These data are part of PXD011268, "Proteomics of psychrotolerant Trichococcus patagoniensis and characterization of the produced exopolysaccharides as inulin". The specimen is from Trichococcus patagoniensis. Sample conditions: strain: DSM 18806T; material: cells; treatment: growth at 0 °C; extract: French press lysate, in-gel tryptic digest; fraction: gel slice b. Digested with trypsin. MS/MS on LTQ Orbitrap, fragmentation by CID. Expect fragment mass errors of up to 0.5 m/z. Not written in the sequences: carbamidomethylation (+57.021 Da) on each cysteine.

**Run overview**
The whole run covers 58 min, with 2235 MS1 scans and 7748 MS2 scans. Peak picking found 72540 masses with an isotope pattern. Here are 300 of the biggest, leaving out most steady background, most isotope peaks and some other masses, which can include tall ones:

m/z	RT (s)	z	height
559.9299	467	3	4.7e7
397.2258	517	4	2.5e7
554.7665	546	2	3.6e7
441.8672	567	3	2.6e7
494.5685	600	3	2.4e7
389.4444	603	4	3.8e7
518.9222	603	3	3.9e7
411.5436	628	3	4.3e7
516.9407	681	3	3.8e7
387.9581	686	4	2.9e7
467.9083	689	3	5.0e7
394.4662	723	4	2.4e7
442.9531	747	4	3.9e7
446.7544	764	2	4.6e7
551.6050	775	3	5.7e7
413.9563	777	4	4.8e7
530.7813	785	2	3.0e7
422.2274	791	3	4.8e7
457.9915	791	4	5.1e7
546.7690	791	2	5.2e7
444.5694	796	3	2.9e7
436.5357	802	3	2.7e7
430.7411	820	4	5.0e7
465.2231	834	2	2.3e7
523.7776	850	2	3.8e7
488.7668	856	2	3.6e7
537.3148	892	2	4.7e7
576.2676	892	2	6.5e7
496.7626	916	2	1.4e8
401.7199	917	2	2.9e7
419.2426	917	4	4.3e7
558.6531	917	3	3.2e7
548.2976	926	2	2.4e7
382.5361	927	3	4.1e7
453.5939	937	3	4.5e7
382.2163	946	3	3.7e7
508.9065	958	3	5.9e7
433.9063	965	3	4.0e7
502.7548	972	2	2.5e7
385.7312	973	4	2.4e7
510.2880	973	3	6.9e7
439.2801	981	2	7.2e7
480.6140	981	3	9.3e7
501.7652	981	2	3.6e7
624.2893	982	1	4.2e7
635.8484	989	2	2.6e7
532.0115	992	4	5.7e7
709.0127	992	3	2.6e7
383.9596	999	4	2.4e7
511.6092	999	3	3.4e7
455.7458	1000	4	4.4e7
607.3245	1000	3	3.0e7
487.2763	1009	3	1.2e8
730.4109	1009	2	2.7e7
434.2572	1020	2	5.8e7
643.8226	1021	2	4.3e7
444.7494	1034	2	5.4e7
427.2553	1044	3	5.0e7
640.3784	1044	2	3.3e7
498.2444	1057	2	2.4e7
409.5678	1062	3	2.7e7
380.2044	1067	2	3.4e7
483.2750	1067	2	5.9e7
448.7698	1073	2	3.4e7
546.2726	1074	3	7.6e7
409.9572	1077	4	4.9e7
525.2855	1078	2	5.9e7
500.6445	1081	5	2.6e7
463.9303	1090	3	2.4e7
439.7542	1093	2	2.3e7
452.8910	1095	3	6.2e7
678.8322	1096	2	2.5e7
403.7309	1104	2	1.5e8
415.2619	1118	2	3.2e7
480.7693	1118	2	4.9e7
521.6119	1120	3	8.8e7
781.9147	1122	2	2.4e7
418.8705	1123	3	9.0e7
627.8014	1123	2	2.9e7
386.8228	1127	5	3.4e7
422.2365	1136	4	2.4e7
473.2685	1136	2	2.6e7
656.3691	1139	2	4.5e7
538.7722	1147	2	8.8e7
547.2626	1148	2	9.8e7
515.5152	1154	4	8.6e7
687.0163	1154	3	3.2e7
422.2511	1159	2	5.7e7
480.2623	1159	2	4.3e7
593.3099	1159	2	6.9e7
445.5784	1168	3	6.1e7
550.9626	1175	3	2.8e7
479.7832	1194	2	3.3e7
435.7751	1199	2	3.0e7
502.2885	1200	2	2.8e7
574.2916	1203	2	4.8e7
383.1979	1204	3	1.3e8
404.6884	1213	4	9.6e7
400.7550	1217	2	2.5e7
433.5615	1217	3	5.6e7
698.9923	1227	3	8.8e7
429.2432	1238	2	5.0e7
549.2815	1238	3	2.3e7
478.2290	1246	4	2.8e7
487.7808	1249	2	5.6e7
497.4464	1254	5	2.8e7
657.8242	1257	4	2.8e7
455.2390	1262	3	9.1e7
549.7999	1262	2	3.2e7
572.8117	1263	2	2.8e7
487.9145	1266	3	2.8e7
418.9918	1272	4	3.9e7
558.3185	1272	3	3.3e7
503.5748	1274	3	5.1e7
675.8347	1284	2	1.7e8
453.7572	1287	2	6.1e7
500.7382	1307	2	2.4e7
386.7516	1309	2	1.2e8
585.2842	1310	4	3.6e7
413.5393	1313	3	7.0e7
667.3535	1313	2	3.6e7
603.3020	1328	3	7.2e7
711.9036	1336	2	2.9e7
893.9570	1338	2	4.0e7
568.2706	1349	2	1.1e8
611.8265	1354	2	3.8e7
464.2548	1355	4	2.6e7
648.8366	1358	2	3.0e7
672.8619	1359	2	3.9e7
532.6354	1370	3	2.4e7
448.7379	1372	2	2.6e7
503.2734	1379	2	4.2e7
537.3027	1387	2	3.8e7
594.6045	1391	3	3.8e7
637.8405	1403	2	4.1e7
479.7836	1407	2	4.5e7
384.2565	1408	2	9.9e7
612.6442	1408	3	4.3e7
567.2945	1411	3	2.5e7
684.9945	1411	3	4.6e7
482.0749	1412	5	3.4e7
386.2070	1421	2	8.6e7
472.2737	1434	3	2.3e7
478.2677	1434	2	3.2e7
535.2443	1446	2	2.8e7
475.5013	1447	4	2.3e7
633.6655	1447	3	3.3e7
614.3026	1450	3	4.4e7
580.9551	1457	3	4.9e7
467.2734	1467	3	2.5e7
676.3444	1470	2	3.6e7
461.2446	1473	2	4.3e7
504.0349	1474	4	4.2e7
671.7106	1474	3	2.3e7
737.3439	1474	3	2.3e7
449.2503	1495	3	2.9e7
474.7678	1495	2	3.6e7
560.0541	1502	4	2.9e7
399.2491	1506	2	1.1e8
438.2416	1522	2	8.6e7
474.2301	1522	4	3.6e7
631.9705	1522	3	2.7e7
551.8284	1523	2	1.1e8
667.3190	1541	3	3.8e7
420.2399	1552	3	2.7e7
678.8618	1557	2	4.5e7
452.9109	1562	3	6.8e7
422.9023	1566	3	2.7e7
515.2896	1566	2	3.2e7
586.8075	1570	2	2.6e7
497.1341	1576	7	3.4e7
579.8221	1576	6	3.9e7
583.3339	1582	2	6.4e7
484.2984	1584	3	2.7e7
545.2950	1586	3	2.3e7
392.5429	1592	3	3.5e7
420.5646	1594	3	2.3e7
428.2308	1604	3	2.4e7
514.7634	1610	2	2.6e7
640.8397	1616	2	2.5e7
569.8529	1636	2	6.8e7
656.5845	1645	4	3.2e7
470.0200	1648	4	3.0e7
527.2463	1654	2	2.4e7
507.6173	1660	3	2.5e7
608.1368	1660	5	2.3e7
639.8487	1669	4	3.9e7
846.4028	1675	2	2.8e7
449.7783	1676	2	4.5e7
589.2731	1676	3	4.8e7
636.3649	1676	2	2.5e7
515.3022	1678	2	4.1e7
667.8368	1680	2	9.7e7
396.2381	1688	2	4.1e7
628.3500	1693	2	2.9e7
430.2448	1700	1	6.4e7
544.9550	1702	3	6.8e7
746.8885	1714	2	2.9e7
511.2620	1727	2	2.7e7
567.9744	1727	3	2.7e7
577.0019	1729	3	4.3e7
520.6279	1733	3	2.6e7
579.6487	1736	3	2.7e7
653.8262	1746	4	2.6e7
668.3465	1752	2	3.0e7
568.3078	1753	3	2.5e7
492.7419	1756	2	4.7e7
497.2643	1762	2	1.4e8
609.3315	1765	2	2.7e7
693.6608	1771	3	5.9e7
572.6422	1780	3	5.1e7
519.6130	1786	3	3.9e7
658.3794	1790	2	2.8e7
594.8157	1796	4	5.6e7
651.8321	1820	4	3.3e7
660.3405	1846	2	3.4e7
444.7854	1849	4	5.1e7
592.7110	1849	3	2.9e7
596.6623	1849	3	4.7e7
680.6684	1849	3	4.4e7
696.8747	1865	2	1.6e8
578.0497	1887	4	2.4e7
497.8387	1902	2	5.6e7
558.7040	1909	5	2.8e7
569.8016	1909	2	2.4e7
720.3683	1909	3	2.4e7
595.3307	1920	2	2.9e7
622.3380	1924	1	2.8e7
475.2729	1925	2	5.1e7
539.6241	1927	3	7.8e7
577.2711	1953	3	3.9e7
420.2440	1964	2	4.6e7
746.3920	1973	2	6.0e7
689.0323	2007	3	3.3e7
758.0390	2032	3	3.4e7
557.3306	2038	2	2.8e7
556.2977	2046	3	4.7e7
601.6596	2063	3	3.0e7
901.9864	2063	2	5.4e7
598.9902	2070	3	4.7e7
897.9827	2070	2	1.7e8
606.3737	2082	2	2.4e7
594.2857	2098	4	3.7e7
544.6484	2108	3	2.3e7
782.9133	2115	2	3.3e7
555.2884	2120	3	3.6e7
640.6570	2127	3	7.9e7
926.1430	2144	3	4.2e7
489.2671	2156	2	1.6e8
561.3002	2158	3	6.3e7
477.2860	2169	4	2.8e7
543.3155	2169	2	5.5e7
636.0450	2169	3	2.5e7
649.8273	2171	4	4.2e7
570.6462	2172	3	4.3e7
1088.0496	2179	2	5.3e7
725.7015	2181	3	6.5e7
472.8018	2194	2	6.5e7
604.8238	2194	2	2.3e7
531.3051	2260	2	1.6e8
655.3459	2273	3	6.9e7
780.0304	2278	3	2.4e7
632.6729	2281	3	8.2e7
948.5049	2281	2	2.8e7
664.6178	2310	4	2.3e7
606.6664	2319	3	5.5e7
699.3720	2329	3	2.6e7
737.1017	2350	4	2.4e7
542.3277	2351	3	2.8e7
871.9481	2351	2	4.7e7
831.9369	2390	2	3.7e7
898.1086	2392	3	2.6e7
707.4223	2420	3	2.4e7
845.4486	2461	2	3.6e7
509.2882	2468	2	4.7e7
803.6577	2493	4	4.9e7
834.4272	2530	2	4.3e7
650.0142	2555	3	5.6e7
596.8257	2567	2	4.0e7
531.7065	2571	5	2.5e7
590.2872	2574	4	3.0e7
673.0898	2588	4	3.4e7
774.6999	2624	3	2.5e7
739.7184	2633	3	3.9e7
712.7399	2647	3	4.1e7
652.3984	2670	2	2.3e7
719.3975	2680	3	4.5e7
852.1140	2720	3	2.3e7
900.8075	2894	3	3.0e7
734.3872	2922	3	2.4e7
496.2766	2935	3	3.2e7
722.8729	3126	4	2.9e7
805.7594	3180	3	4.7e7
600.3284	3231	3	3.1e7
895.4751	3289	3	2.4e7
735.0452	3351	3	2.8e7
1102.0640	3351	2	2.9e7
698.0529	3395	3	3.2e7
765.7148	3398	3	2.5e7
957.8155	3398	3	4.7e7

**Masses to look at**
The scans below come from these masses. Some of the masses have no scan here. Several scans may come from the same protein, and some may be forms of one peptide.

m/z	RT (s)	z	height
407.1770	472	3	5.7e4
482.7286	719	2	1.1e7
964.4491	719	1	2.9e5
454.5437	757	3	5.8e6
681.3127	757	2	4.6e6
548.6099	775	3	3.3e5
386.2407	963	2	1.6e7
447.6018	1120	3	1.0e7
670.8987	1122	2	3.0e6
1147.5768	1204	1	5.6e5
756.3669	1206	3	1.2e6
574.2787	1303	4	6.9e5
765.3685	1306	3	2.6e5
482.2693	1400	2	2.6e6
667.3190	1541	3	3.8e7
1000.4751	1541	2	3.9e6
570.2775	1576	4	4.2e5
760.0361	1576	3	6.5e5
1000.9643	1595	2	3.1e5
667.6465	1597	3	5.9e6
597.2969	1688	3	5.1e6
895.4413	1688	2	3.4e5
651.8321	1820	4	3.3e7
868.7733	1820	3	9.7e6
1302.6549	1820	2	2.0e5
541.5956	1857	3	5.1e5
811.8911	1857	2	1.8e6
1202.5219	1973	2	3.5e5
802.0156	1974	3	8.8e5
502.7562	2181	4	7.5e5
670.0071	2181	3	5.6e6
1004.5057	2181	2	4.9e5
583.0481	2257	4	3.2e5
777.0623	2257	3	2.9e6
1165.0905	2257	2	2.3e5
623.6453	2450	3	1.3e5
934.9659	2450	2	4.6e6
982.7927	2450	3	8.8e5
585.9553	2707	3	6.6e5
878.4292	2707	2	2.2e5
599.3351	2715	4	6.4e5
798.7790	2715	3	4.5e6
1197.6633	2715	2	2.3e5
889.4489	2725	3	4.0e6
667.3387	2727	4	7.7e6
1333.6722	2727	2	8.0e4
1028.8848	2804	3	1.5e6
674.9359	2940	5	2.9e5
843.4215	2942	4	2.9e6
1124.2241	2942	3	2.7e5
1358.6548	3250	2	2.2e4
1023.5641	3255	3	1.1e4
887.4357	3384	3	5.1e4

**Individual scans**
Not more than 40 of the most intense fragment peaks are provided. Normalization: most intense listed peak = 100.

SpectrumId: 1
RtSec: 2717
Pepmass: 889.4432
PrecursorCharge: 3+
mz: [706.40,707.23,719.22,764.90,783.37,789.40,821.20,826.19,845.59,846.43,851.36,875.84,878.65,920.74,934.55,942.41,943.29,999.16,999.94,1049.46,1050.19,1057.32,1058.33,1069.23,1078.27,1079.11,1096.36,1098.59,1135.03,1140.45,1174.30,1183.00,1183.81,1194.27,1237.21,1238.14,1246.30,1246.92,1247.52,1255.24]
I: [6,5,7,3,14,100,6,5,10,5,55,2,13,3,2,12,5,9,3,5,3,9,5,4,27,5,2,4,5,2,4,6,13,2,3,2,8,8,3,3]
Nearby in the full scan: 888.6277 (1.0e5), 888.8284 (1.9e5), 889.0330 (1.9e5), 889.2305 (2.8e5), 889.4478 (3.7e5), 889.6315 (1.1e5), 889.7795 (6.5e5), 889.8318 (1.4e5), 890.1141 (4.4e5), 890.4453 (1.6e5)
Peak labels: 706.40 = y(11)^2 | 783.37 = b(8) | 789.40 = y(20)^3 | 851.36 = y(22)^3 | 878.65 = y(14)^2 | 942.41 = y(15)^2 | 999.16 = y(16)^2 | 1078.27 = y(18)^2 | 1098.59 = y(8)
Proposed peptides:
- DGEPIGTLKDNDSIIFFNFRPDR, secure

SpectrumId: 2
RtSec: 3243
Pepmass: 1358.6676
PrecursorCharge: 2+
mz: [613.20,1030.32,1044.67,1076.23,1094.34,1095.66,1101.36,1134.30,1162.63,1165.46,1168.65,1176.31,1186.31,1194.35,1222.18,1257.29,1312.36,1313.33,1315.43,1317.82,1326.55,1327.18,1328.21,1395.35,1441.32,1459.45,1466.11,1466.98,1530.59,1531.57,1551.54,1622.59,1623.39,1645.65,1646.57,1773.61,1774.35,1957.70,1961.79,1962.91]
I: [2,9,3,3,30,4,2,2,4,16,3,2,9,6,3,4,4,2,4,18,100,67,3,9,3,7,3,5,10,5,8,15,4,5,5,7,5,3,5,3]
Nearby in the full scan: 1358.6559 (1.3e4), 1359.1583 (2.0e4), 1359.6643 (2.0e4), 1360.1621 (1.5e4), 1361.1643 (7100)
Peak labels: 613.20 = b(6)-NH3 | 1076.23 = y(10)-H2O | 1094.34 = y(10) | 1165.46 = y(11) | 1186.31 = b(11) | 1257.29 = b(12) | 1312.36 = y(12) | 1313.33 = y(12) 13C | 1459.45 = y(13) | 1530.59 = y(14) | 1531.57 = y(14) 13C | 1551.54 = b(14) | 1622.59 = b(15) | 1623.39 = b(15) 13C | 1645.65 = y(15) | 1646.57 = y(15) 13C | 1773.61 = y(16) | 1957.70 = y(18) | 1961.79 = b(18) | 1962.91 = b(18) 13C
Proposed peptides:
- SLEGNEEALKDAFFAPLEFGTAGM[+15.9949]R, probable

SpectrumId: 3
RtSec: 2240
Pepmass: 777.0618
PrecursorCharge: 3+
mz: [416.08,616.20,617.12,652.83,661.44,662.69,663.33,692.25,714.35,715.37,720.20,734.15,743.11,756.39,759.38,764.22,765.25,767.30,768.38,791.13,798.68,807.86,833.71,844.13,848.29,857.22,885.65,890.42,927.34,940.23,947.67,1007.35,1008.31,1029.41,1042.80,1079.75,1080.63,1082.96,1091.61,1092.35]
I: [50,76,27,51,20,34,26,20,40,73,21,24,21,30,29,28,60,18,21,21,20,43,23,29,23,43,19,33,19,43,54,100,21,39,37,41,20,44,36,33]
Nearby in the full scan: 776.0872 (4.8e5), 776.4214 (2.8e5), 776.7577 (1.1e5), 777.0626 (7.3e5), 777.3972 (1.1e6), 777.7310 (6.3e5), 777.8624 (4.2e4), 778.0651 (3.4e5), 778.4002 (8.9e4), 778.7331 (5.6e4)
Peak labels: 616.20 = y(6) | 617.12 = y(6) 13C | 663.33 = b(6) | 715.37 = y(7) | 734.15 = b(13)-H2O^2 | 743.11 = b(13)^2 | 791.13 = b(7) | 798.68 = b(14)-H2O^2 | 807.86 = b(14)^2 | 833.71 = y(15)^2 | 844.13 = y(8) | 848.29 = b(15)-H2O^2 | 857.22 = b(15)^2 | 885.65 = b(16)^2 | 890.42 = y(16)^2 | 947.67 = y(17)^2 | 1007.35 = y(9) | 1008.31 = y(9) 13C | 1029.41 = y(18)^2 | 1042.80 = b(19)^2 | 1079.75 = y(19)^2 | 1092.35 = b(20)^2
Proposed peptides:
- VATYDLKPEM[+15.9949]SAYEVGEALVK, secure

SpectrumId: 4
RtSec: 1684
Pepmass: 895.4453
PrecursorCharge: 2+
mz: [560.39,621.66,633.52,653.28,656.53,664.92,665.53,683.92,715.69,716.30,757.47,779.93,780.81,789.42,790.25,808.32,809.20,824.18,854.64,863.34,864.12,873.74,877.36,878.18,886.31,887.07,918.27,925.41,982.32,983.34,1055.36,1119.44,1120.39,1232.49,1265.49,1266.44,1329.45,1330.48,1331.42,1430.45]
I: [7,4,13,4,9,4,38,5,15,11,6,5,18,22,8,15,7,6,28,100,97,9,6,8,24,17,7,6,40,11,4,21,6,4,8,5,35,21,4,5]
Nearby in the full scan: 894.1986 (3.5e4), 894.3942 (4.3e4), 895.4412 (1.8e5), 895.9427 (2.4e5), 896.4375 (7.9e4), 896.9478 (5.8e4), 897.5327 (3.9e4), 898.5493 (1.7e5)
Peak labels: 560.39 = y(10)^2 | 653.28 = b(6)-H2O | 665.53 = y(12)^2 | 716.30 = y(13)^2 | 789.42 = y(14)^2 | 808.32 = b(7) | 809.20 = b(7) 13C | 824.18 = y(7) | 886.31 = prec-H2O^2 | 925.41 = y(8) | 982.32 = y(9) | 983.34 = y(9) 13C | 1119.44 = y(10) | 1120.39 = y(10) 13C | 1232.49 = y(11) | 1329.45 = y(12) | 1330.48 = y(12) 13C | 1430.45 = y(13)
Proposed peptides:
- LVFTPLHGTGQM[+15.9949]MGER, uncertain
- LVFTPLHGTGQMM[+15.9949]GER, uncertain

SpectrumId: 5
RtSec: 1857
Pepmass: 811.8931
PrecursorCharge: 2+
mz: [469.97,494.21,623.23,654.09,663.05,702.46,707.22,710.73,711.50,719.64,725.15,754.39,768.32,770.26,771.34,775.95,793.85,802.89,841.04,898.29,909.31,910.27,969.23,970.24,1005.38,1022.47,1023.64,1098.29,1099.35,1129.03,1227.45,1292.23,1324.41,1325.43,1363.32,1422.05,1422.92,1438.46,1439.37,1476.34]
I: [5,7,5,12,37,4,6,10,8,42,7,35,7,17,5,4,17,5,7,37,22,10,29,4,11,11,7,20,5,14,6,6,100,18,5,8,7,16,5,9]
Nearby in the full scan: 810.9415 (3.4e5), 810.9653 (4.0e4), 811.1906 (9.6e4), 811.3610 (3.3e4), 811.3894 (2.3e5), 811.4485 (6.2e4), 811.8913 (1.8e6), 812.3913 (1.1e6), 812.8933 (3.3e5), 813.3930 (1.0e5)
Peak labels: 494.21 = y(4) | 623.23 = y(5) | 654.09 = b(6) | 663.05 = y(12)^2 | 707.22 = b(7)-H2O | 710.73 = y(13)-H2O^2 | 719.64 = y(13)^2 | 725.15 = b(7) | 768.32 = y(14)^2 | 770.26 = y(6) | 771.34 = y(6) 13C | 802.89 = prec-H2O^2 | 898.29 = y(8) | 969.23 = y(9) | 970.24 = y(9) 13C | 1098.29 = y(10) | 1099.35 = y(10) 13C | 1129.03 = b(11) | 1227.45 = y(11) | 1292.23 = b(12) | 1324.41 = y(12) | 1325.43 = y(12) 13C | 1363.32 = b(13) | 1438.46 = y(13) | 1439.37 = y(13) 13C | 1476.34 = b(14)
Proposed peptides:
- SPNPEEAGAFEYAIK, secure

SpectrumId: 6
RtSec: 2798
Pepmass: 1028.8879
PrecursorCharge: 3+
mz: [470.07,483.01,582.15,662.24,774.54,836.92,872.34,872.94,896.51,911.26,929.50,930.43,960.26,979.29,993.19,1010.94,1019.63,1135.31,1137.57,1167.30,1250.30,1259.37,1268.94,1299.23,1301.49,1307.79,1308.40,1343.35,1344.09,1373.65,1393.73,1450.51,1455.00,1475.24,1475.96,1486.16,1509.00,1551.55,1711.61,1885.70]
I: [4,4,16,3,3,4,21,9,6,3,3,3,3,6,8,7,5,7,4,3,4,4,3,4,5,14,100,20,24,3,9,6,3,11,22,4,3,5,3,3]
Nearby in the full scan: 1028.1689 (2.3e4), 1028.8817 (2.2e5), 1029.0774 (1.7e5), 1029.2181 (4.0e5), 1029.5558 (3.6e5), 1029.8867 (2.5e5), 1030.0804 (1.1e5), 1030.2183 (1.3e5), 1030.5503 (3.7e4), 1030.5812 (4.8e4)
Peak labels: 470.07 = b(5) | 872.94 = y(24)^3 | 911.26 = b(17)^2 | 929.50 = y(26)^3 | 1010.94 = b(19)^2 | 1299.23 = y(24)-H2O^2 | 1308.40 = y(24)^2 | 1344.09 = y(25)^2 | 1393.73 = y(26)^2 | 1486.16 = y(28)^2
Proposed peptides:
- LADVAPTMLDLLNVEKPAEM[+15.9949]TGESLIVKA, favoured
- LADVAPTM[+15.9949]LDLLNVEKPAEMTGESLIVKA, outside chance

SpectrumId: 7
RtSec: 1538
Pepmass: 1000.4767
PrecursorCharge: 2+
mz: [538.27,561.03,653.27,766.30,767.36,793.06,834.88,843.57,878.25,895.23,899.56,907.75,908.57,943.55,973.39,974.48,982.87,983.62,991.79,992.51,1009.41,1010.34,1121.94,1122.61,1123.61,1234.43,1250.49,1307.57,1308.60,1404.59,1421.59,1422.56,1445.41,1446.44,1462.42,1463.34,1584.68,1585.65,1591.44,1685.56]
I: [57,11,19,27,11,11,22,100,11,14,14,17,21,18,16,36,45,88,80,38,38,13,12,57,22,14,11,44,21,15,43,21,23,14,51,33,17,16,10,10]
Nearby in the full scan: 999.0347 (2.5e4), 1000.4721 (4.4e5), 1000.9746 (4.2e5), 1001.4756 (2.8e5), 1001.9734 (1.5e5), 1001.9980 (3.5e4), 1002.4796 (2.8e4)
Peak labels: 538.27 = y(4) | 653.27 = y(5) | 766.30 = y(6) | 767.36 = y(6) 13C | 793.06 = y(13)^2 | 843.57 = y(14)^2 | 878.25 = b(8) | 895.23 = y(7) | 907.75 = y(15)^2 | 943.55 = y(16)^2 | 973.39 = b(9)-H2O | 991.79 = prec-H2O^2 | 1009.41 = y(8) | 1010.34 = y(8) 13C | 1122.61 = y(9) | 1123.61 = y(9) 13C | 1234.43 = b(11) | 1250.49 = y(10) | 1307.57 = y(11) | 1308.60 = y(11) 13C | 1404.59 = y(12)-NH3 | 1421.59 = y(12) | 1422.56 = y(12) 13C | 1584.68 = y(13) | 1585.65 = y(13) 13C
Proposed peptides:
- NAETYNGKLNELDEAYR, secure

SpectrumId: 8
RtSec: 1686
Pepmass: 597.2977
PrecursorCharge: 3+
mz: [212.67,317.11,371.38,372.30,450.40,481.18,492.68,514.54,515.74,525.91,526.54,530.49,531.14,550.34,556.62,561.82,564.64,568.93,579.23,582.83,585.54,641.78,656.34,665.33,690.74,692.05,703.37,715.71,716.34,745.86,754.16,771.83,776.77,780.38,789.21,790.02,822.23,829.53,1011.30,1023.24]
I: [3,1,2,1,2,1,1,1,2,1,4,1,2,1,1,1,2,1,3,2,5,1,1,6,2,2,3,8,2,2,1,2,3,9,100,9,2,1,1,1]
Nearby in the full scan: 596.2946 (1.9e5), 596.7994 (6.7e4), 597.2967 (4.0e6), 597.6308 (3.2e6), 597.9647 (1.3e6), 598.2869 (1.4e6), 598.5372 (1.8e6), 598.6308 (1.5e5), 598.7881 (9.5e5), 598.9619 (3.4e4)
Peak labels: 665.33 = y(12)^2 | 715.71 = b(13)^2 or y(13)^2 | 780.38 = y(14)-H2O^2 or a(7) | 789.21 = y(14)^2
Proposed peptides:
- LVFTPLHGTGQMM[+15.9949]GER, uncertain
- LVFTPLHGTGQM[+15.9949]MGER, outside chance

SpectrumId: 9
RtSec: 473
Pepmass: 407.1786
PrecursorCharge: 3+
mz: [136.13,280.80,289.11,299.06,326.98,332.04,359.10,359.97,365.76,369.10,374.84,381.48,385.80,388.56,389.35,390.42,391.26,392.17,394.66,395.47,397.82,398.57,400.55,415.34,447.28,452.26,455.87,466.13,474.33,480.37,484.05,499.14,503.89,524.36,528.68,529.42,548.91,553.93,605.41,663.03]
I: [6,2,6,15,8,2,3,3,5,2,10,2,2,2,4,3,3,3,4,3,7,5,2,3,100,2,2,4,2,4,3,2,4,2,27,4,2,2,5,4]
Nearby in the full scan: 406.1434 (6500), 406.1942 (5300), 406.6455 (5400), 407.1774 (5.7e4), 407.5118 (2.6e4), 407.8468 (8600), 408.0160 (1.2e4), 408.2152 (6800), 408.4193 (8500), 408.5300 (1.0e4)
Peak labels: 280.80 = y(4)^2 | 289.11 = y(2) | 299.06 = a(2) | 326.98 = b(2) | 447.28 = y(7)^2 | 466.13 = b(7)^2 | 528.68 = y(8)^2
Proposed peptides:
- YYAM[+15.9949]DRDNR, secure

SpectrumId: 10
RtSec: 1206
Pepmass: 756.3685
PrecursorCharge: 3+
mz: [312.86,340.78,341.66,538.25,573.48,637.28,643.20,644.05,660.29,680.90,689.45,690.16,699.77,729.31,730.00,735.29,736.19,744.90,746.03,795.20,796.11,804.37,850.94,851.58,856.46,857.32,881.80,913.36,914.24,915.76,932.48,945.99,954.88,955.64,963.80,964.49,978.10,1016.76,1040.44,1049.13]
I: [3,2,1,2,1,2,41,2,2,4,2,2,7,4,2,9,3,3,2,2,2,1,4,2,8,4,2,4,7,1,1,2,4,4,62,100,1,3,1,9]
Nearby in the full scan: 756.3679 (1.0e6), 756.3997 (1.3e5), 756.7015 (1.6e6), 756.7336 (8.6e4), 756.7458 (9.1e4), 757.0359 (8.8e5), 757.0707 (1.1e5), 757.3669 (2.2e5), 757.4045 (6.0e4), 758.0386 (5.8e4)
Peak labels: 643.20 = y(19)^3 | 680.90 = y(20)^3 | 699.77 = y(21)^3 | 735.29 = b(8)-NH3 | 736.19 = b(8)-NH3 13C | 850.94 = y(17)^2 | 963.80 = y(19)^2 | 1049.13 = y(21)^2
Proposed peptides:
- AVGLPEGQM[+15.9949]GNSEVGHTNIGAGR, uncertain

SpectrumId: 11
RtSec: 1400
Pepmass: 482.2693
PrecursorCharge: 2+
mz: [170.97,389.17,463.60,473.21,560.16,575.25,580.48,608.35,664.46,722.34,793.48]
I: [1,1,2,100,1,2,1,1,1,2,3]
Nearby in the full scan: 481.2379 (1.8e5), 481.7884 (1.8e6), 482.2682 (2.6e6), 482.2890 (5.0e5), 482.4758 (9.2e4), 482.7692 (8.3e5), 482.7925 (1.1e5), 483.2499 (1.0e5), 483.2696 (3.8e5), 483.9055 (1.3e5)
Peak labels: 389.17 = b(4) | 473.21 = prec-H2O^2 | 793.48 = y(7)
Proposed peptides:
- VAAFEASIR, probable

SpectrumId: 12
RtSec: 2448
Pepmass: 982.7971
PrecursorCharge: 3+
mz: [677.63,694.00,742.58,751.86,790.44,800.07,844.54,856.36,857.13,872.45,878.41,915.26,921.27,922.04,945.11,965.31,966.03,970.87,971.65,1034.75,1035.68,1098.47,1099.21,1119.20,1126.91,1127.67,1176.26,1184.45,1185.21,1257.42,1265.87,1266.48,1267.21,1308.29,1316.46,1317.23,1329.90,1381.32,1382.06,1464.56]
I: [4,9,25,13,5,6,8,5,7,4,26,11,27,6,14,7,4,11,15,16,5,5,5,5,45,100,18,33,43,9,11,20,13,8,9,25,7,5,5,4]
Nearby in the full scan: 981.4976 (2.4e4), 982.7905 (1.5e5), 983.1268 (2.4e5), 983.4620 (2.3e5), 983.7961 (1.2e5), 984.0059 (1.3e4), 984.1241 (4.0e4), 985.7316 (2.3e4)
Peak labels: 742.58 = y(13)^2 | 751.86 = y(20)^3 | 800.07 = y(14)^2 | 844.54 = y(22)^3 | 856.36 = y(15)^2 | 878.41 = y(23)^3 | 921.27 = y(16)^2 or y(24)^3 | 945.11 = y(25)^3 | 1034.75 = y(18)^2 | 1098.47 = y(19)^2 | 1126.91 = y(20)^2 | 1184.45 = y(21)^2 | 1266.48 = y(22)^2 or y(11)-NH3 | 1316.46 = y(23)^2 | 1329.90 = b(24)^2 | 1381.32 = y(24)^2
Proposed peptides:
- NAETYN[+0.9840]GKLNELDEAYRAAFEGAENR, uncertain
- NAETYNGKLN[+0.9840]ELDEAYRAAFEGAENR, outside chance
- NAETYNGKLNELDEAYRAAFEGAEN[+0.9840]R, outside chance

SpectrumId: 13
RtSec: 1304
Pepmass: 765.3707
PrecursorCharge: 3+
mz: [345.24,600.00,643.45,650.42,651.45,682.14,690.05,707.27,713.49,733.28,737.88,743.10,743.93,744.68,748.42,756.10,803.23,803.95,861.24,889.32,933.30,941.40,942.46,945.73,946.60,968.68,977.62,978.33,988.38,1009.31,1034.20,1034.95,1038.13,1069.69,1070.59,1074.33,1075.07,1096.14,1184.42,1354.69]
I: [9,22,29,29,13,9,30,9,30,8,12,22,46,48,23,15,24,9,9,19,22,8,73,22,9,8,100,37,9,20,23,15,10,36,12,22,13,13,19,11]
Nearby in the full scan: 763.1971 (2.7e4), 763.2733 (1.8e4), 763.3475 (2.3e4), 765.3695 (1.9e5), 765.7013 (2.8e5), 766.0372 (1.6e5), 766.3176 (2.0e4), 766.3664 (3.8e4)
Peak labels: 600.00 = b(11)^2 | 643.45 = b(12)^2 | 690.05 = b(7) | 713.49 = y(19)^3 | 756.10 = b(14)^2 | 803.23 = y(14)^2 | 933.30 = b(9) | 977.62 = y(17)^2 | 1009.31 = y(9) | 1034.20 = y(18)^2 | 1069.69 = y(19)^2 | 1074.33 = b(20)^2 | 1096.14 = y(10)
Proposed peptides:
- GVAIAYDSRHQSPEFAM[+15.9949]EAAK, secure

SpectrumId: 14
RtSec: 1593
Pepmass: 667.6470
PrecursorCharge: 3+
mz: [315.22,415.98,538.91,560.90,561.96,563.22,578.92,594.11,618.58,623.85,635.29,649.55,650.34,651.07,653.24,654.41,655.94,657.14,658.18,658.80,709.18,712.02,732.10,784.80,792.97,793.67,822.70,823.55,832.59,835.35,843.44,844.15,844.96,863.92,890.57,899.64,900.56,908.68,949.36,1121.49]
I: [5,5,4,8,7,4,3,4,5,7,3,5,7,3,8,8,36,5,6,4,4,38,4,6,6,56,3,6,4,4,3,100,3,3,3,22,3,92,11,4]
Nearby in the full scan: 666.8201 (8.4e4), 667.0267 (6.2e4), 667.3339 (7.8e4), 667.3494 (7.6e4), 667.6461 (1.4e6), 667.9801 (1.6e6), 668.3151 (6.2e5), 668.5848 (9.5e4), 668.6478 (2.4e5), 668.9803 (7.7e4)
Peak labels: 315.22 = b(3) | 635.29 = y(5)-H2O | 653.24 = y(5) | 712.02 = y(12)^2 | 793.67 = y(13)^2 | 832.59 = b(15)^2 | 844.15 = y(14)^2 | 899.64 = y(15)-H2O^2 | 908.68 = y(15)^2
Proposed peptides:
- NAETYN[+0.9840]GKLNELDEAYR, probable
- NAETYNGKLN[+0.9840]ELDEAYR, outside chance

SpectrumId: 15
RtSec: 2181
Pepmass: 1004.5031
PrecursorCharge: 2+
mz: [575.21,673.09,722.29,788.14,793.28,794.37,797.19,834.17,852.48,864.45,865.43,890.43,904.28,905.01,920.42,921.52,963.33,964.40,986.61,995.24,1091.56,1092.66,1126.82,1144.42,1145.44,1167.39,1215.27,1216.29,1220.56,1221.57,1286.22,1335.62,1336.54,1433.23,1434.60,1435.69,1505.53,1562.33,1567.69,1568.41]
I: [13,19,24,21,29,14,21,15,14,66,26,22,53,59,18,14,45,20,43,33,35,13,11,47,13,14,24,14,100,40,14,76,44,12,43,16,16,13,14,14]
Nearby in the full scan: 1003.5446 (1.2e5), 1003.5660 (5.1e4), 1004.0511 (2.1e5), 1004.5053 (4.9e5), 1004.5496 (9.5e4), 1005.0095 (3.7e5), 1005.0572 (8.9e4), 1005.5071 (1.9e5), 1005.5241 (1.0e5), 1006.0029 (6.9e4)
Peak labels: 575.21 = y(5) | 673.09 = b(7) | 722.29 = y(6) | 788.14 = b(8) | 793.28 = y(7) | 794.37 = y(7) 13C | 864.45 = y(8) | 865.43 = y(8) 13C | 904.28 = y(17)^2 | 963.33 = y(9) | 964.40 = y(9) 13C | 995.24 = prec-H2O^2 | 1091.56 = y(10) | 1092.66 = y(10) 13C | 1144.42 = b(11) | 1145.44 = b(11) 13C | 1215.27 = b(12) | 1216.29 = b(12) 13C | 1220.56 = y(11) | 1221.57 = y(11) 13C | 1335.62 = y(12) | 1336.54 = y(12) 13C | 1434.60 = y(13) | 1435.69 = y(13) 13C | 1505.53 = y(14)
Proposed peptides:
- AESQSAVDEKVAAFEASIR, secure

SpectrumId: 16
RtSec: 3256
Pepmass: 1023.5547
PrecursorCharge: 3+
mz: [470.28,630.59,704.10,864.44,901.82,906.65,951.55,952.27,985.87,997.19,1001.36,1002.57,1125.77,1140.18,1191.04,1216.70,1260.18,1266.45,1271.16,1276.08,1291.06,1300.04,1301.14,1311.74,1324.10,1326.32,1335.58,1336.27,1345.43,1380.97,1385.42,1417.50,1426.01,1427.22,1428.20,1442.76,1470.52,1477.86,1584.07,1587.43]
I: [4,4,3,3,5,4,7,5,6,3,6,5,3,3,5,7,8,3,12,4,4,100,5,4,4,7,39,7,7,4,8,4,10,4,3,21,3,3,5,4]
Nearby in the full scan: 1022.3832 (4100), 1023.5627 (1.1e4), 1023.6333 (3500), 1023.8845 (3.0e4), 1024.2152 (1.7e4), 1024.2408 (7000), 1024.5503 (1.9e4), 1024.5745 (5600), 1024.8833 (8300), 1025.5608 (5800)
Peak labels: 470.28 = b(5) | 630.59 = y(6) | 1300.04 = y(24)^2 | 1335.58 = y(25)^2 | 1385.42 = y(26)^2 | 1426.01 = b(27)^2 | 1442.76 = y(27)^2
Proposed peptides:
- LADVAPTMLDLLNVEKPAEMTGESLIVKA, probable

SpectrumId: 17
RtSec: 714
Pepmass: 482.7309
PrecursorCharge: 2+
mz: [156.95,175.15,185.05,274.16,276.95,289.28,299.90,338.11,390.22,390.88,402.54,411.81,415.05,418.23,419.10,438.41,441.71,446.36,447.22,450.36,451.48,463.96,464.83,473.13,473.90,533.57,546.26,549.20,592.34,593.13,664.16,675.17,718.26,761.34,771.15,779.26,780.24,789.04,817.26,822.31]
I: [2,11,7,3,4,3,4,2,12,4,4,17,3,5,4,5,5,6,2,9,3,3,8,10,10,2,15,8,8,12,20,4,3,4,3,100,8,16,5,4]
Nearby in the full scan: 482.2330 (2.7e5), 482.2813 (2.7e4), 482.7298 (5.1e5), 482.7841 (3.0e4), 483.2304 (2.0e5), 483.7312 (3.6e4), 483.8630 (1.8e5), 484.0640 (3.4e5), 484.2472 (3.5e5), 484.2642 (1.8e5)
Peak labels: 175.15 = y(1) | 289.28 = y(2) | 338.11 = y(6)^2 | 411.81 = y(7)^2 | 418.23 = y(3) | 546.26 = y(5) | 822.31 = y(7)
Proposed peptides:
- AAFEGAENR, secure

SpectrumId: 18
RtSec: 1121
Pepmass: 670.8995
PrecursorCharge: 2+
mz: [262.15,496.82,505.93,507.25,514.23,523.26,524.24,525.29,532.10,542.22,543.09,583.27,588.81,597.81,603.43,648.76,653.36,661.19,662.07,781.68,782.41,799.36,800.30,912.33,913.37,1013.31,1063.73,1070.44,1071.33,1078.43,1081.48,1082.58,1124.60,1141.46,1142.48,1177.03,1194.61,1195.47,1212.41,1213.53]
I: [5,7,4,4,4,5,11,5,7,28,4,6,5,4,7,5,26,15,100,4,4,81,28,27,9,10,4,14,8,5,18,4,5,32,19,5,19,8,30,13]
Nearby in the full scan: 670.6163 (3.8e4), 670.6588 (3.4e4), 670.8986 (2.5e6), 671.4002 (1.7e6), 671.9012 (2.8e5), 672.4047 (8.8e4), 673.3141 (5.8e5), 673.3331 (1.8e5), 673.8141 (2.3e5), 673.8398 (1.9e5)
Peak labels: 507.25 = y(10)^2 | 514.23 = a(6) | 524.24 = b(6)-H2O | 542.22 = b(6) | 543.09 = b(6) 13C | 603.43 = y(6) | 662.07 = prec-H2O^2 | 782.41 = y(8)-NH3 | 799.36 = y(8) | 800.30 = y(8) 13C | 912.33 = y(9) | 913.37 = y(9) 13C | 1013.31 = y(10) | 1070.44 = y(11) | 1071.33 = y(11) 13C | 1081.48 = b(12) | 1082.58 = b(12) 13C | 1124.60 = y(12)-NH3 | 1141.46 = y(12) | 1142.48 = y(12) 13C | 1194.61 = b(13) | 1195.47 = b(13) 13C | 1212.41 = y(13) | 1213.53 = y(13) 13C
Proposed peptides:
- KAAGTLPVNGTALK, secure

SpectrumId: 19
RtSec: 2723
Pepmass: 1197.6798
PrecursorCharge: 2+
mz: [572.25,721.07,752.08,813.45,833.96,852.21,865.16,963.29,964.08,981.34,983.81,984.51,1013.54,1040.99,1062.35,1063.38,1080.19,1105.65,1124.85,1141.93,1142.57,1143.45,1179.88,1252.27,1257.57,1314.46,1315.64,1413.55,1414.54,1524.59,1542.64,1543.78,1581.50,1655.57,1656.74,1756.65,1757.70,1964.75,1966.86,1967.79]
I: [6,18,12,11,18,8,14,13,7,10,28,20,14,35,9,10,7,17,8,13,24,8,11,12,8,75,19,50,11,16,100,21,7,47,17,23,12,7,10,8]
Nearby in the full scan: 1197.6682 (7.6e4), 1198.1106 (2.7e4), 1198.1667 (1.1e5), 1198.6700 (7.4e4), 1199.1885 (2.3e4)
Peak labels: 572.25 = y(6) | 721.07 = b(7)-H2O | 813.45 = y(8) | 852.21 = b(8) | 963.29 = b(9)-H2O | 981.34 = b(9) | 983.81 = y(19)^2 | 1013.54 = y(10) | 1040.99 = y(20)^2 | 1062.35 = b(10)-H2O | 1063.38 = b(10)-NH3 | 1080.19 = b(10) | 1105.65 = y(21)^2 | 1142.57 = y(11) | 1143.45 = y(11) 13C | 1252.27 = b(12) | 1257.57 = y(12) | 1314.46 = y(13) | 1315.64 = y(13) 13C | 1413.55 = y(14) | 1414.54 = y(14) 13C | 1524.59 = y(15)-H2O | 1542.64 = y(15) | 1543.78 = y(15) 13C | 1581.50 = b(15) | 1655.57 = y(16) | 1656.74 = y(16) 13C | 1756.65 = y(17) | 1757.70 = y(17) 13C | 1964.75 = b(19) | 1966.86 = y(19) | 1967.79 = y(19) 13C
Proposed peptides:
- AIENPLTIEVGDEAELKAAGLIK, probable

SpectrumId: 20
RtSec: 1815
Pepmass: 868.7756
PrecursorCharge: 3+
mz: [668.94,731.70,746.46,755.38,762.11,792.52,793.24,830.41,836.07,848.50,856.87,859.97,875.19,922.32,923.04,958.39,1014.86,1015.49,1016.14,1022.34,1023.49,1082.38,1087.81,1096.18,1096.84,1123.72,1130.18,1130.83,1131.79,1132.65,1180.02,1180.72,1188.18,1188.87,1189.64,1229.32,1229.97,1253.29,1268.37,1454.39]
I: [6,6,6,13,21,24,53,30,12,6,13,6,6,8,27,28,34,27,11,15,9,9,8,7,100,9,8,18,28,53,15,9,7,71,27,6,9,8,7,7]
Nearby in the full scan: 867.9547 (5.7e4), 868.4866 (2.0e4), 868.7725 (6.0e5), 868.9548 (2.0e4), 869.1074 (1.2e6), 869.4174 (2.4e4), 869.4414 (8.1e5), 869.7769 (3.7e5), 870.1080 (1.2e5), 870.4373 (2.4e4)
Peak labels: 668.94 = y(12)^2 | 731.70 = y(20)^3 | 746.46 = y(7) | 755.38 = y(21)^3 | 762.11 = y(14)^2 | 830.41 = y(15)^2 | 836.07 = y(23)^3 | 922.32 = y(17)^2 | 958.39 = y(18)^2 | 1014.86 = y(19)^2 | 1022.34 = y(9) | 1023.49 = y(9) 13C | 1082.38 = b(10) | 1096.84 = y(20)^2 | 1130.83 = b(21)^2 | 1188.87 = y(22)^2 | 1229.97 = b(23)^2 | 1253.29 = y(23)^2
Proposed peptides:
- VELAYNAIAHGEGEKFESAQDVVK, secure

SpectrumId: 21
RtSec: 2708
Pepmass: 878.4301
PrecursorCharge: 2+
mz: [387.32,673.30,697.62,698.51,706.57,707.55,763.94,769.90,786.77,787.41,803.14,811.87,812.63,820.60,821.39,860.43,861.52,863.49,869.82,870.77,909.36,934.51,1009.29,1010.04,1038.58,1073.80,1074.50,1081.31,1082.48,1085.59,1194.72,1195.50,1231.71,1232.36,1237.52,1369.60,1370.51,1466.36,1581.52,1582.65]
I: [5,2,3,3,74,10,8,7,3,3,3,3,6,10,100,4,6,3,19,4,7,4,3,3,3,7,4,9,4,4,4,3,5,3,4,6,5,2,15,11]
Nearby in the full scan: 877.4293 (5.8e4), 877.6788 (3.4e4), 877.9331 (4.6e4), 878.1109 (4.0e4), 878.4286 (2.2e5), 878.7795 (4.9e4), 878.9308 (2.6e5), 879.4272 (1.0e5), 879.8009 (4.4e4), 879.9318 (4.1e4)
Peak labels: 387.32 = y(3) | 673.30 = y(5)-NH3 | 706.57 = y(11)^2 | 763.94 = y(12)^2 | 821.39 = y(13)^2 | 1081.31 = y(8)-NH3 | 1082.48 = y(8)-NH3 13C | 1369.60 = b(11) | 1370.51 = b(11) 13C | 1581.52 = b(13) | 1582.65 = b(13) 13C
Proposed peptides:
- DNDSIIFFNFRPDR, probable

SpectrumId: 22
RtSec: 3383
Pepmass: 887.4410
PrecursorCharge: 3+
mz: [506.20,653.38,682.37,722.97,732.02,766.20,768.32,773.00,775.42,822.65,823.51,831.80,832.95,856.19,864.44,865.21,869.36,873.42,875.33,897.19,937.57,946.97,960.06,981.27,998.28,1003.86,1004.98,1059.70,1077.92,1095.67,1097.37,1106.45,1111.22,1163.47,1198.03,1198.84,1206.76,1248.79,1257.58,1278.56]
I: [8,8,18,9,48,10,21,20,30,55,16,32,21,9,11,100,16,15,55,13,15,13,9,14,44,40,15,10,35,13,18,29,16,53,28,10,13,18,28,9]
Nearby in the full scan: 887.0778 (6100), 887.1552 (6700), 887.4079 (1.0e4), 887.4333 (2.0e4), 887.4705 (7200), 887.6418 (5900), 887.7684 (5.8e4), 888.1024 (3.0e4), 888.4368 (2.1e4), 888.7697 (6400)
Peak labels: 506.20 = y(5) | 653.38 = y(6) | 682.37 = b(13)^2 | 722.97 = b(14)-H2O^2 | 732.02 = b(14)^2 | 768.32 = y(7) | 775.42 = b(15)^2 | 831.80 = b(16)^2 | 856.19 = b(8)-H2O | 873.42 = b(17)-H2O^2 | 897.19 = y(8) | 946.97 = b(18)^2 | 981.27 = y(9)-NH3 | 998.28 = y(9) | 1077.92 = b(20)^2 | 1097.37 = b(21)-H2O^2 | 1106.45 = b(21)^2 | 1111.22 = y(10) | 1163.47 = b(22)^2 | 1198.03 = b(23)-H2O^2 | 1257.58 = b(24)^2 or y(24)^2
Proposed peptides:
- FRSEAPADFASIAVSITEDFGNSTK, secure

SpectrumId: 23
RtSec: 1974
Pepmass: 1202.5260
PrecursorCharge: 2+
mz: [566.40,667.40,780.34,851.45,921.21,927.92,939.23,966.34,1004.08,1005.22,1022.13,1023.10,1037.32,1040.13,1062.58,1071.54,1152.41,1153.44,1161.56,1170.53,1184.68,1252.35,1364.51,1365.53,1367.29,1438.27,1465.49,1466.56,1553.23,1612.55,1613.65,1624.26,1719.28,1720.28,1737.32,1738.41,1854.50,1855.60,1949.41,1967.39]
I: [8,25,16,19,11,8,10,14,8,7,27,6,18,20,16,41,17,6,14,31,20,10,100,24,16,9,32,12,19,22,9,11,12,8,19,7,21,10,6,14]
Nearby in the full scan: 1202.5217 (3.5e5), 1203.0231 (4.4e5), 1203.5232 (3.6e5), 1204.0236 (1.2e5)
Peak labels: 566.40 = y(4) | 667.40 = y(5) | 780.34 = y(6) | 851.45 = y(7) | 921.21 = b(9)-H2O | 927.92 = y(17)^2 | 939.23 = b(9) | 966.34 = y(8) | 1022.13 = b(10)-H2O | 1037.32 = y(9) | 1040.13 = b(10) | 1071.54 = y(20)^2 | 1152.41 = y(10) | 1153.44 = y(10) 13C | 1252.35 = b(12) | 1364.51 = y(12) | 1365.53 = y(12) 13C | 1367.29 = b(13) | 1438.27 = b(14) | 1465.49 = y(13) | 1466.56 = y(13) 13C | 1553.23 = b(15) | 1612.55 = y(14) | 1613.65 = y(14) 13C | 1624.26 = b(16) | 1737.32 = b(17) | 1738.41 = b(17) 13C | 1854.50 = y(17) | 1855.60 = y(17) 13C | 1949.41 = b(19)-H2O | 1967.39 = b(19)
Proposed peptides:
- VYGDDGGQM[+15.9949]TPDDADALTEYVR, secure

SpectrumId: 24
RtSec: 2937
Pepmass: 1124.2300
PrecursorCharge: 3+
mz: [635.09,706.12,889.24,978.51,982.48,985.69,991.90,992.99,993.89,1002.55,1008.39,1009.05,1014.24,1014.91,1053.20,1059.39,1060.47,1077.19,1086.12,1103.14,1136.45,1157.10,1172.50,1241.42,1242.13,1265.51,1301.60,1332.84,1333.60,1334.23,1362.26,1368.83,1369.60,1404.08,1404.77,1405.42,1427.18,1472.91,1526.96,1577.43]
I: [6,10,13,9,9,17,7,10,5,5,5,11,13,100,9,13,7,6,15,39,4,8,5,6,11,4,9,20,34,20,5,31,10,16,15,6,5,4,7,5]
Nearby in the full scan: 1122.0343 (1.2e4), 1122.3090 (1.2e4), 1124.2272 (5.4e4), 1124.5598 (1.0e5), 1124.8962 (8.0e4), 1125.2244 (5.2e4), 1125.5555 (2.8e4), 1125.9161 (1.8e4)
Peak labels: 635.09 = b(6) | 706.12 = b(7) | 1002.55 = y(10) | 1014.91 = y(29)^3 | 1053.20 = y(20)^2 or y(30)^3 | 1059.39 = y(11) | 1060.47 = y(11) 13C | 1086.12 = y(31)^3 | 1136.45 = b(11) | 1172.50 = y(12) | 1241.42 = b(23)^2 | 1265.51 = b(12) | 1301.60 = y(13) | 1333.60 = y(25)^2 | 1334.23 = b(25)^2 | 1368.83 = y(26)^2 | 1404.08 = y(27)^2 | 1472.91 = y(28)^2 | 1526.96 = b(29)^2
Proposed peptides:
- DVDPHAAPGYIETVEKAM[+15.9949]EEIGLGEIATVSGR, probable

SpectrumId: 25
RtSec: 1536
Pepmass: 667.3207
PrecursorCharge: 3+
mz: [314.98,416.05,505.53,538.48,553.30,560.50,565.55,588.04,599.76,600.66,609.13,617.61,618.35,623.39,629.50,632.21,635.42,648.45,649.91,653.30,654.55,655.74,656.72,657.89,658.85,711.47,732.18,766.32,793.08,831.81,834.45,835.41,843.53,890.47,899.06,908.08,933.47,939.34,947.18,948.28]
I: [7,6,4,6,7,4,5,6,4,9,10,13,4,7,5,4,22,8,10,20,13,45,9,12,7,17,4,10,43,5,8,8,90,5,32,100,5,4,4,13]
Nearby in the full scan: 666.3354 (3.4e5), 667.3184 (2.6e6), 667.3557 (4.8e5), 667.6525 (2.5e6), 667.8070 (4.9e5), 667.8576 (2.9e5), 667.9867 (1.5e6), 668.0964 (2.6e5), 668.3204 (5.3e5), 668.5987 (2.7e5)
The same neutral mass as scan 7, at another charge and at about the same time. The peaks in common include that scan's y(5), y(6), y(13)^2, y(14)^2 and y(15)^2.
Peak labels: 314.98 = b(3) | 416.05 = b(4) | 609.13 = b(11)-H2O^2 or b(11)-NH3^2 | 617.61 = b(11)^2 | 653.30 = y(5) | 711.47 = y(12)^2 | 766.32 = y(6) | 793.08 = y(13)^2 | 831.81 = b(15)^2 | 834.45 = y(14)-H2O^2 | 843.53 = y(14)^2 | 899.06 = y(15)-H2O^2 | 908.08 = y(15)^2
Proposed peptides:
- NAETYNGKLNELDEAYR, secure

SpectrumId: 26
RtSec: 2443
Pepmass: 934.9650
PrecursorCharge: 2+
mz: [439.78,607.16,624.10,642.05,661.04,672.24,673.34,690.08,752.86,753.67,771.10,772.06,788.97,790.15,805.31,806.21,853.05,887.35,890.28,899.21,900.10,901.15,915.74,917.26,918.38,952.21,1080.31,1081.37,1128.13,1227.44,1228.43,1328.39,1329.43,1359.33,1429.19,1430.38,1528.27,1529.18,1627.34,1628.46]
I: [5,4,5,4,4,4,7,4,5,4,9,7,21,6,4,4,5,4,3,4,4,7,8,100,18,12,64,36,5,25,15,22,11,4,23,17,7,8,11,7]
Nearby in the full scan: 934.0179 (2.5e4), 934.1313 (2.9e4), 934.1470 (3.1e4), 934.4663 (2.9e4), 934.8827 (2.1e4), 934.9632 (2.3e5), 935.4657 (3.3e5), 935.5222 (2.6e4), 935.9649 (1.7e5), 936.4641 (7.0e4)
Peak labels: 624.10 = b(6)-H2O | 642.05 = b(6) | 673.34 = y(5) | 771.10 = b(7)-H2O | 788.97 = b(7) | 790.15 = b(7) 13C | 805.31 = y(13)-H2O^2 | 899.21 = y(7)-H2O | 917.26 = y(7) | 918.38 = y(7) 13C | 952.21 = b(8) | 1080.31 = y(8) | 1081.37 = y(8) 13C | 1227.44 = y(9) | 1228.43 = y(9) 13C | 1328.39 = y(10) | 1329.43 = y(10) 13C | 1359.33 = b(11) | 1429.19 = y(11) | 1430.38 = y(11) 13C | 1627.34 = y(13) | 1628.46 = y(13) 13C
Proposed peptides:
- LQVVTTFYPM[+15.9949]YDFTK, secure

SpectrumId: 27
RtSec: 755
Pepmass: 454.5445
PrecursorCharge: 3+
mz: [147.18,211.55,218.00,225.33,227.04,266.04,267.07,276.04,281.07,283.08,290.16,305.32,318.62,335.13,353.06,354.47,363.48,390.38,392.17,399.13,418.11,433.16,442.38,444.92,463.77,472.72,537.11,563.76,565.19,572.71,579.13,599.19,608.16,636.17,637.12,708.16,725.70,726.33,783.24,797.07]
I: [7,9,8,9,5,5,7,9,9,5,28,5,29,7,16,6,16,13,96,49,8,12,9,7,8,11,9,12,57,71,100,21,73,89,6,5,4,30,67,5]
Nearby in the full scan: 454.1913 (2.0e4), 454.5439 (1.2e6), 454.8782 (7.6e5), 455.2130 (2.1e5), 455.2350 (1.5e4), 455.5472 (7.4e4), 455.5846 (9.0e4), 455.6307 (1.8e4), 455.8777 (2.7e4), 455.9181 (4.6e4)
Peak labels: 218.00 = y(2) | 266.04 = b(2) | 283.08 = y(5)^2 | 290.16 = b(5)^2 | 318.62 = y(6)^2 | 335.13 = b(3)-H2O | 353.06 = b(3) | 363.48 = b(6)^2 | 392.17 = y(7)^2 | 399.13 = b(7)^2 | 418.11 = y(4) | 433.16 = b(4)-NH3 | 463.77 = b(8)-H2O^2 | 472.72 = b(8)^2 | 537.11 = b(9)^2 | 563.76 = b(10)-H2O^2 | 565.19 = y(5) | 572.71 = b(10)^2 | 579.13 = b(5) | 599.19 = b(11)-H2O^2 | 608.16 = b(11)^2 | 636.17 = y(6) | 637.12 = y(6) 13C | 708.16 = b(6)-H2O | 726.33 = b(6) | 783.24 = y(7)
Proposed peptides:
- HQSPEFAM[+15.9949]EAAK, secure

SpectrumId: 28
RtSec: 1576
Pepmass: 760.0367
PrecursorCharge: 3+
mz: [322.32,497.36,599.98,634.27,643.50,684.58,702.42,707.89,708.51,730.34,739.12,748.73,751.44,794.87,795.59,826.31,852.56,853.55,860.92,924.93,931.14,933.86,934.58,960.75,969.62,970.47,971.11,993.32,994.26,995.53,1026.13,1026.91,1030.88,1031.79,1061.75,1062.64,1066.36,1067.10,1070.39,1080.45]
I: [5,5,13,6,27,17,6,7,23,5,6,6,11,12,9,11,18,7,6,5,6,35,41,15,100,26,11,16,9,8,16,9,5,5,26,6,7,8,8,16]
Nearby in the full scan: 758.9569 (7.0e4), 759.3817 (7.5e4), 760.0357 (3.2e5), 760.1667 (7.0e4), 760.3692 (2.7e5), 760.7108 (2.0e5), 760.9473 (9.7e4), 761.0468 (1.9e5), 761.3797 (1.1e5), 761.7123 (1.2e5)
Compared with scan 13, this peptide measures about 16.00 Da lighter. Shared peaks include scan 13's b(11)^2 and b(12)^2. Moved by the same mass, divided by the ion's charge: scan 13's b(20)^2 to 1066.36, y(9) to 993.32, y(10) to 1080.45, y(14)^2 to 794.87, y(17)^2 to 969.62.
Peak labels: 497.36 = y(9)^2 | 599.98 = b(11)^2 | 634.27 = b(12)-H2O^2 | 643.50 = b(12)^2 | 684.58 = y(18)^3 | 751.44 = y(13)^2 | 794.87 = y(14)^2 | 852.56 = y(15)^2 | 924.93 = y(16)-H2O^2 | 931.14 = b(17)^2 | 933.86 = y(16)^2 | 969.62 = y(17)^2 | 993.32 = y(9) | 994.26 = y(9) 13C | 995.53 = b(18)^2 | 1026.13 = y(18)^2 | 1030.88 = b(19)^2 | 1061.75 = y(19)^2 | 1066.36 = b(20)^2 | 1070.39 = b(10) | 1080.45 = y(10)
Proposed peptides:
- GVAIAYDSRHQSPEFAMEAAK, secure

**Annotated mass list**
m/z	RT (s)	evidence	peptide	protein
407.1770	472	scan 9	YYAM[+15.9949]DRDNR	gpmI
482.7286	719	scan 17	AAFEGAENR	Zinc transport system substrate-binding protein (A0A2T5IMP8)
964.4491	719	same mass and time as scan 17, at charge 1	AAFEGAENR	Zinc transport system substrate-binding protein (A0A2T5IMP8)
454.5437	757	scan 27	HQSPEFAM[+15.9949]EAAK	Phosphoglucomutase (A0A2T5IMG8)
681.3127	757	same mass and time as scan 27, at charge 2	HQSPEFAM[+15.9949]EAAK	Phosphoglucomutase (A0A2T5IMG8)
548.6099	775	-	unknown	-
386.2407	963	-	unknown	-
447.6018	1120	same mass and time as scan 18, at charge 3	KAAGTLPVNGTALK	Phosphoglucomutase (A0A2T5IMG8)
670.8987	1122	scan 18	KAAGTLPVNGTALK	Phosphoglucomutase (A0A2T5IMG8)
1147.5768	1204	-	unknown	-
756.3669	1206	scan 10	AVGLPEGQM[+15.9949]GNSEVGHTNIGAGR (uncertain)	gpmI, if the peptide is right
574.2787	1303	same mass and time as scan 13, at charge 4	GVAIAYDSRHQSPEFAM[+15.9949]EAAK	Phosphoglucomutase (A0A2T5IMG8)
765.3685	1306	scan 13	GVAIAYDSRHQSPEFAM[+15.9949]EAAK	Phosphoglucomutase (A0A2T5IMG8)
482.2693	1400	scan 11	VAAFEASIR	Phosphoglucomutase (A0A2T5IMG8)
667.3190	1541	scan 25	NAETYNGKLNELDEAYR	Zinc transport system substrate-binding protein (A0A2T5IMP8)
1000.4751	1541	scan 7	NAETYNGKLNELDEAYR	Zinc transport system substrate-binding protein (A0A2T5IMP8)
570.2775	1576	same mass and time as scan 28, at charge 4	GVAIAYDSRHQSPEFAMEAAK	Phosphoglucomutase (A0A2T5IMG8)
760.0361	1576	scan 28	GVAIAYDSRHQSPEFAMEAAK	Phosphoglucomutase (A0A2T5IMG8)
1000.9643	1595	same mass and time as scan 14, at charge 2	NAETYN[+0.9840]GKLNELDEAYR (site uncertain)	Zinc transport system substrate-binding protein (A0A2T5IMP8)
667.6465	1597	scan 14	NAETYN[+0.9840]GKLNELDEAYR (site uncertain)	Zinc transport system substrate-binding protein (A0A2T5IMP8)
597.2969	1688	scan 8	LVFTPLHGTGQMM[+15.9949]GER (site uncertain)	Phosphoglucomutase (A0A2T5IMG8)
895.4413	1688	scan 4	LVFTPLHGTGQM[+15.9949]MGER (site uncertain)	Phosphoglucomutase (A0A2T5IMG8)
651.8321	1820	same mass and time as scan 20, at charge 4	VELAYNAIAHGEGEKFESAQDVVK	gpmI
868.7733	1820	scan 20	VELAYNAIAHGEGEKFESAQDVVK	gpmI
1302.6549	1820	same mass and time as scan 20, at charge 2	VELAYNAIAHGEGEKFESAQDVVK	gpmI
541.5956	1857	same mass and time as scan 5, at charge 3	SPNPEEAGAFEYAIK	Phosphoglucomutase (A0A2T5IMG8)
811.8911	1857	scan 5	SPNPEEAGAFEYAIK	Phosphoglucomutase (A0A2T5IMG8)
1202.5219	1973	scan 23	VYGDDGGQM[+15.9949]TPDDADALTEYVR	Phosphoglucomutase (A0A2T5IMG8)
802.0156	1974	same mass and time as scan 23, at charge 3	VYGDDGGQM[+15.9949]TPDDADALTEYVR	Phosphoglucomutase (A0A2T5IMG8)
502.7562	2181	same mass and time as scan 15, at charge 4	AESQSAVDEKVAAFEASIR	Phosphoglucomutase (A0A2T5IMG8)
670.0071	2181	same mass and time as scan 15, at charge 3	AESQSAVDEKVAAFEASIR	Phosphoglucomutase (A0A2T5IMG8)
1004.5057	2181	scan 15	AESQSAVDEKVAAFEASIR	Phosphoglucomutase (A0A2T5IMG8)
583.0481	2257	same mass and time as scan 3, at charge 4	VATYDLKPEM[+15.9949]SAYEVGEALVK	gpmI
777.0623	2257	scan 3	VATYDLKPEM[+15.9949]SAYEVGEALVK	gpmI
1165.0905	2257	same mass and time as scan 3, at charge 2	VATYDLKPEM[+15.9949]SAYEVGEALVK	gpmI
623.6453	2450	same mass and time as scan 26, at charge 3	LQVVTTFYPM[+15.9949]YDFTK	Zinc transport system substrate-binding protein (A0A2T5IMP8)
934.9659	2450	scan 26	LQVVTTFYPM[+15.9949]YDFTK	Zinc transport system substrate-binding protein (A0A2T5IMP8)
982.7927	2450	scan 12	NAETYN[+0.9840]GKLNELDEAYRAAFEGAENR (site uncertain)	Zinc transport system substrate-binding protein (A0A2T5IMP8)
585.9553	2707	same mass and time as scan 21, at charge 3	DNDSIIFFNFRPDR	gpmI
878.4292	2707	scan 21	DNDSIIFFNFRPDR	gpmI
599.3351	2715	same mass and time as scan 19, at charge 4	AIENPLTIEVGDEAELKAAGLIK	Phosphoglucomutase (A0A2T5IMG8)
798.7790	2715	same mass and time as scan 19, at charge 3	AIENPLTIEVGDEAELKAAGLIK	Phosphoglucomutase (A0A2T5IMG8)
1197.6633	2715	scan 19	AIENPLTIEVGDEAELKAAGLIK	Phosphoglucomutase (A0A2T5IMG8)
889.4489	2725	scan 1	DGEPIGTLKDNDSIIFFNFRPDR	gpmI
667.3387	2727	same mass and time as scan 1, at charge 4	DGEPIGTLKDNDSIIFFNFRPDR	gpmI
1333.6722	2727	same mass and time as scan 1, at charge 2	DGEPIGTLKDNDSIIFFNFRPDR	gpmI
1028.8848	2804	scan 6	LADVAPTMLDLLNVEKPAEM[+15.9949]TGESLIVKA (site uncertain)	gpmI
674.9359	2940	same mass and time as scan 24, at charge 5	DVDPHAAPGYIETVEKAM[+15.9949]EEIGLGEIATVSGR	gpmI
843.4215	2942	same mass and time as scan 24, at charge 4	DVDPHAAPGYIETVEKAM[+15.9949]EEIGLGEIATVSGR	gpmI
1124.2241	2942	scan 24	DVDPHAAPGYIETVEKAM[+15.9949]EEIGLGEIATVSGR	gpmI
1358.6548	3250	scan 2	SLEGNEEALKDAFFAPLEFGTAGM[+15.9949]R	Phosphoglucomutase (A0A2T5IMG8)
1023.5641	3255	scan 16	LADVAPTMLDLLNVEKPAEMTGESLIVKA	gpmI
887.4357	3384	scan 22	FRSEAPADFASIAVSITEDFGNSTK	Phosphoglucomutase (A0A2T5IMG8)

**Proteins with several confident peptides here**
- Scans 1, 3, 6, 9, 16, 20, 21 and 24: 7 peptides of 2,3-bisphosphoglycerate-independent phosphoglycerate mutase (gpmI, A0A2T5IN72). These scans cover residues 154-194, 198-221, 241-263, 363-383 and 482-510 of its 510 residues. Scan 10 may belong here too.
- Scans 2, 4, 5, 8, 11, 13, 15, 18, 19, 22, 23, 27 and 28: 11 peptides of Phosphoglucomutase (C8U37_106131, A0A2T5IMG8). These scans cover residues 26-50, 87-107, 157-201, 234-249, 277-291, 343-356, 481-505 and 552-570 of its 575 residues.
- Scans 7, 12, 14, 17, 25 and 26: 4 peptides of Zinc transport system substrate-binding protein (C8U37_1051, A0A2T5IMP8). These scans cover residues 38-52 and 187-212 of its 322 residues.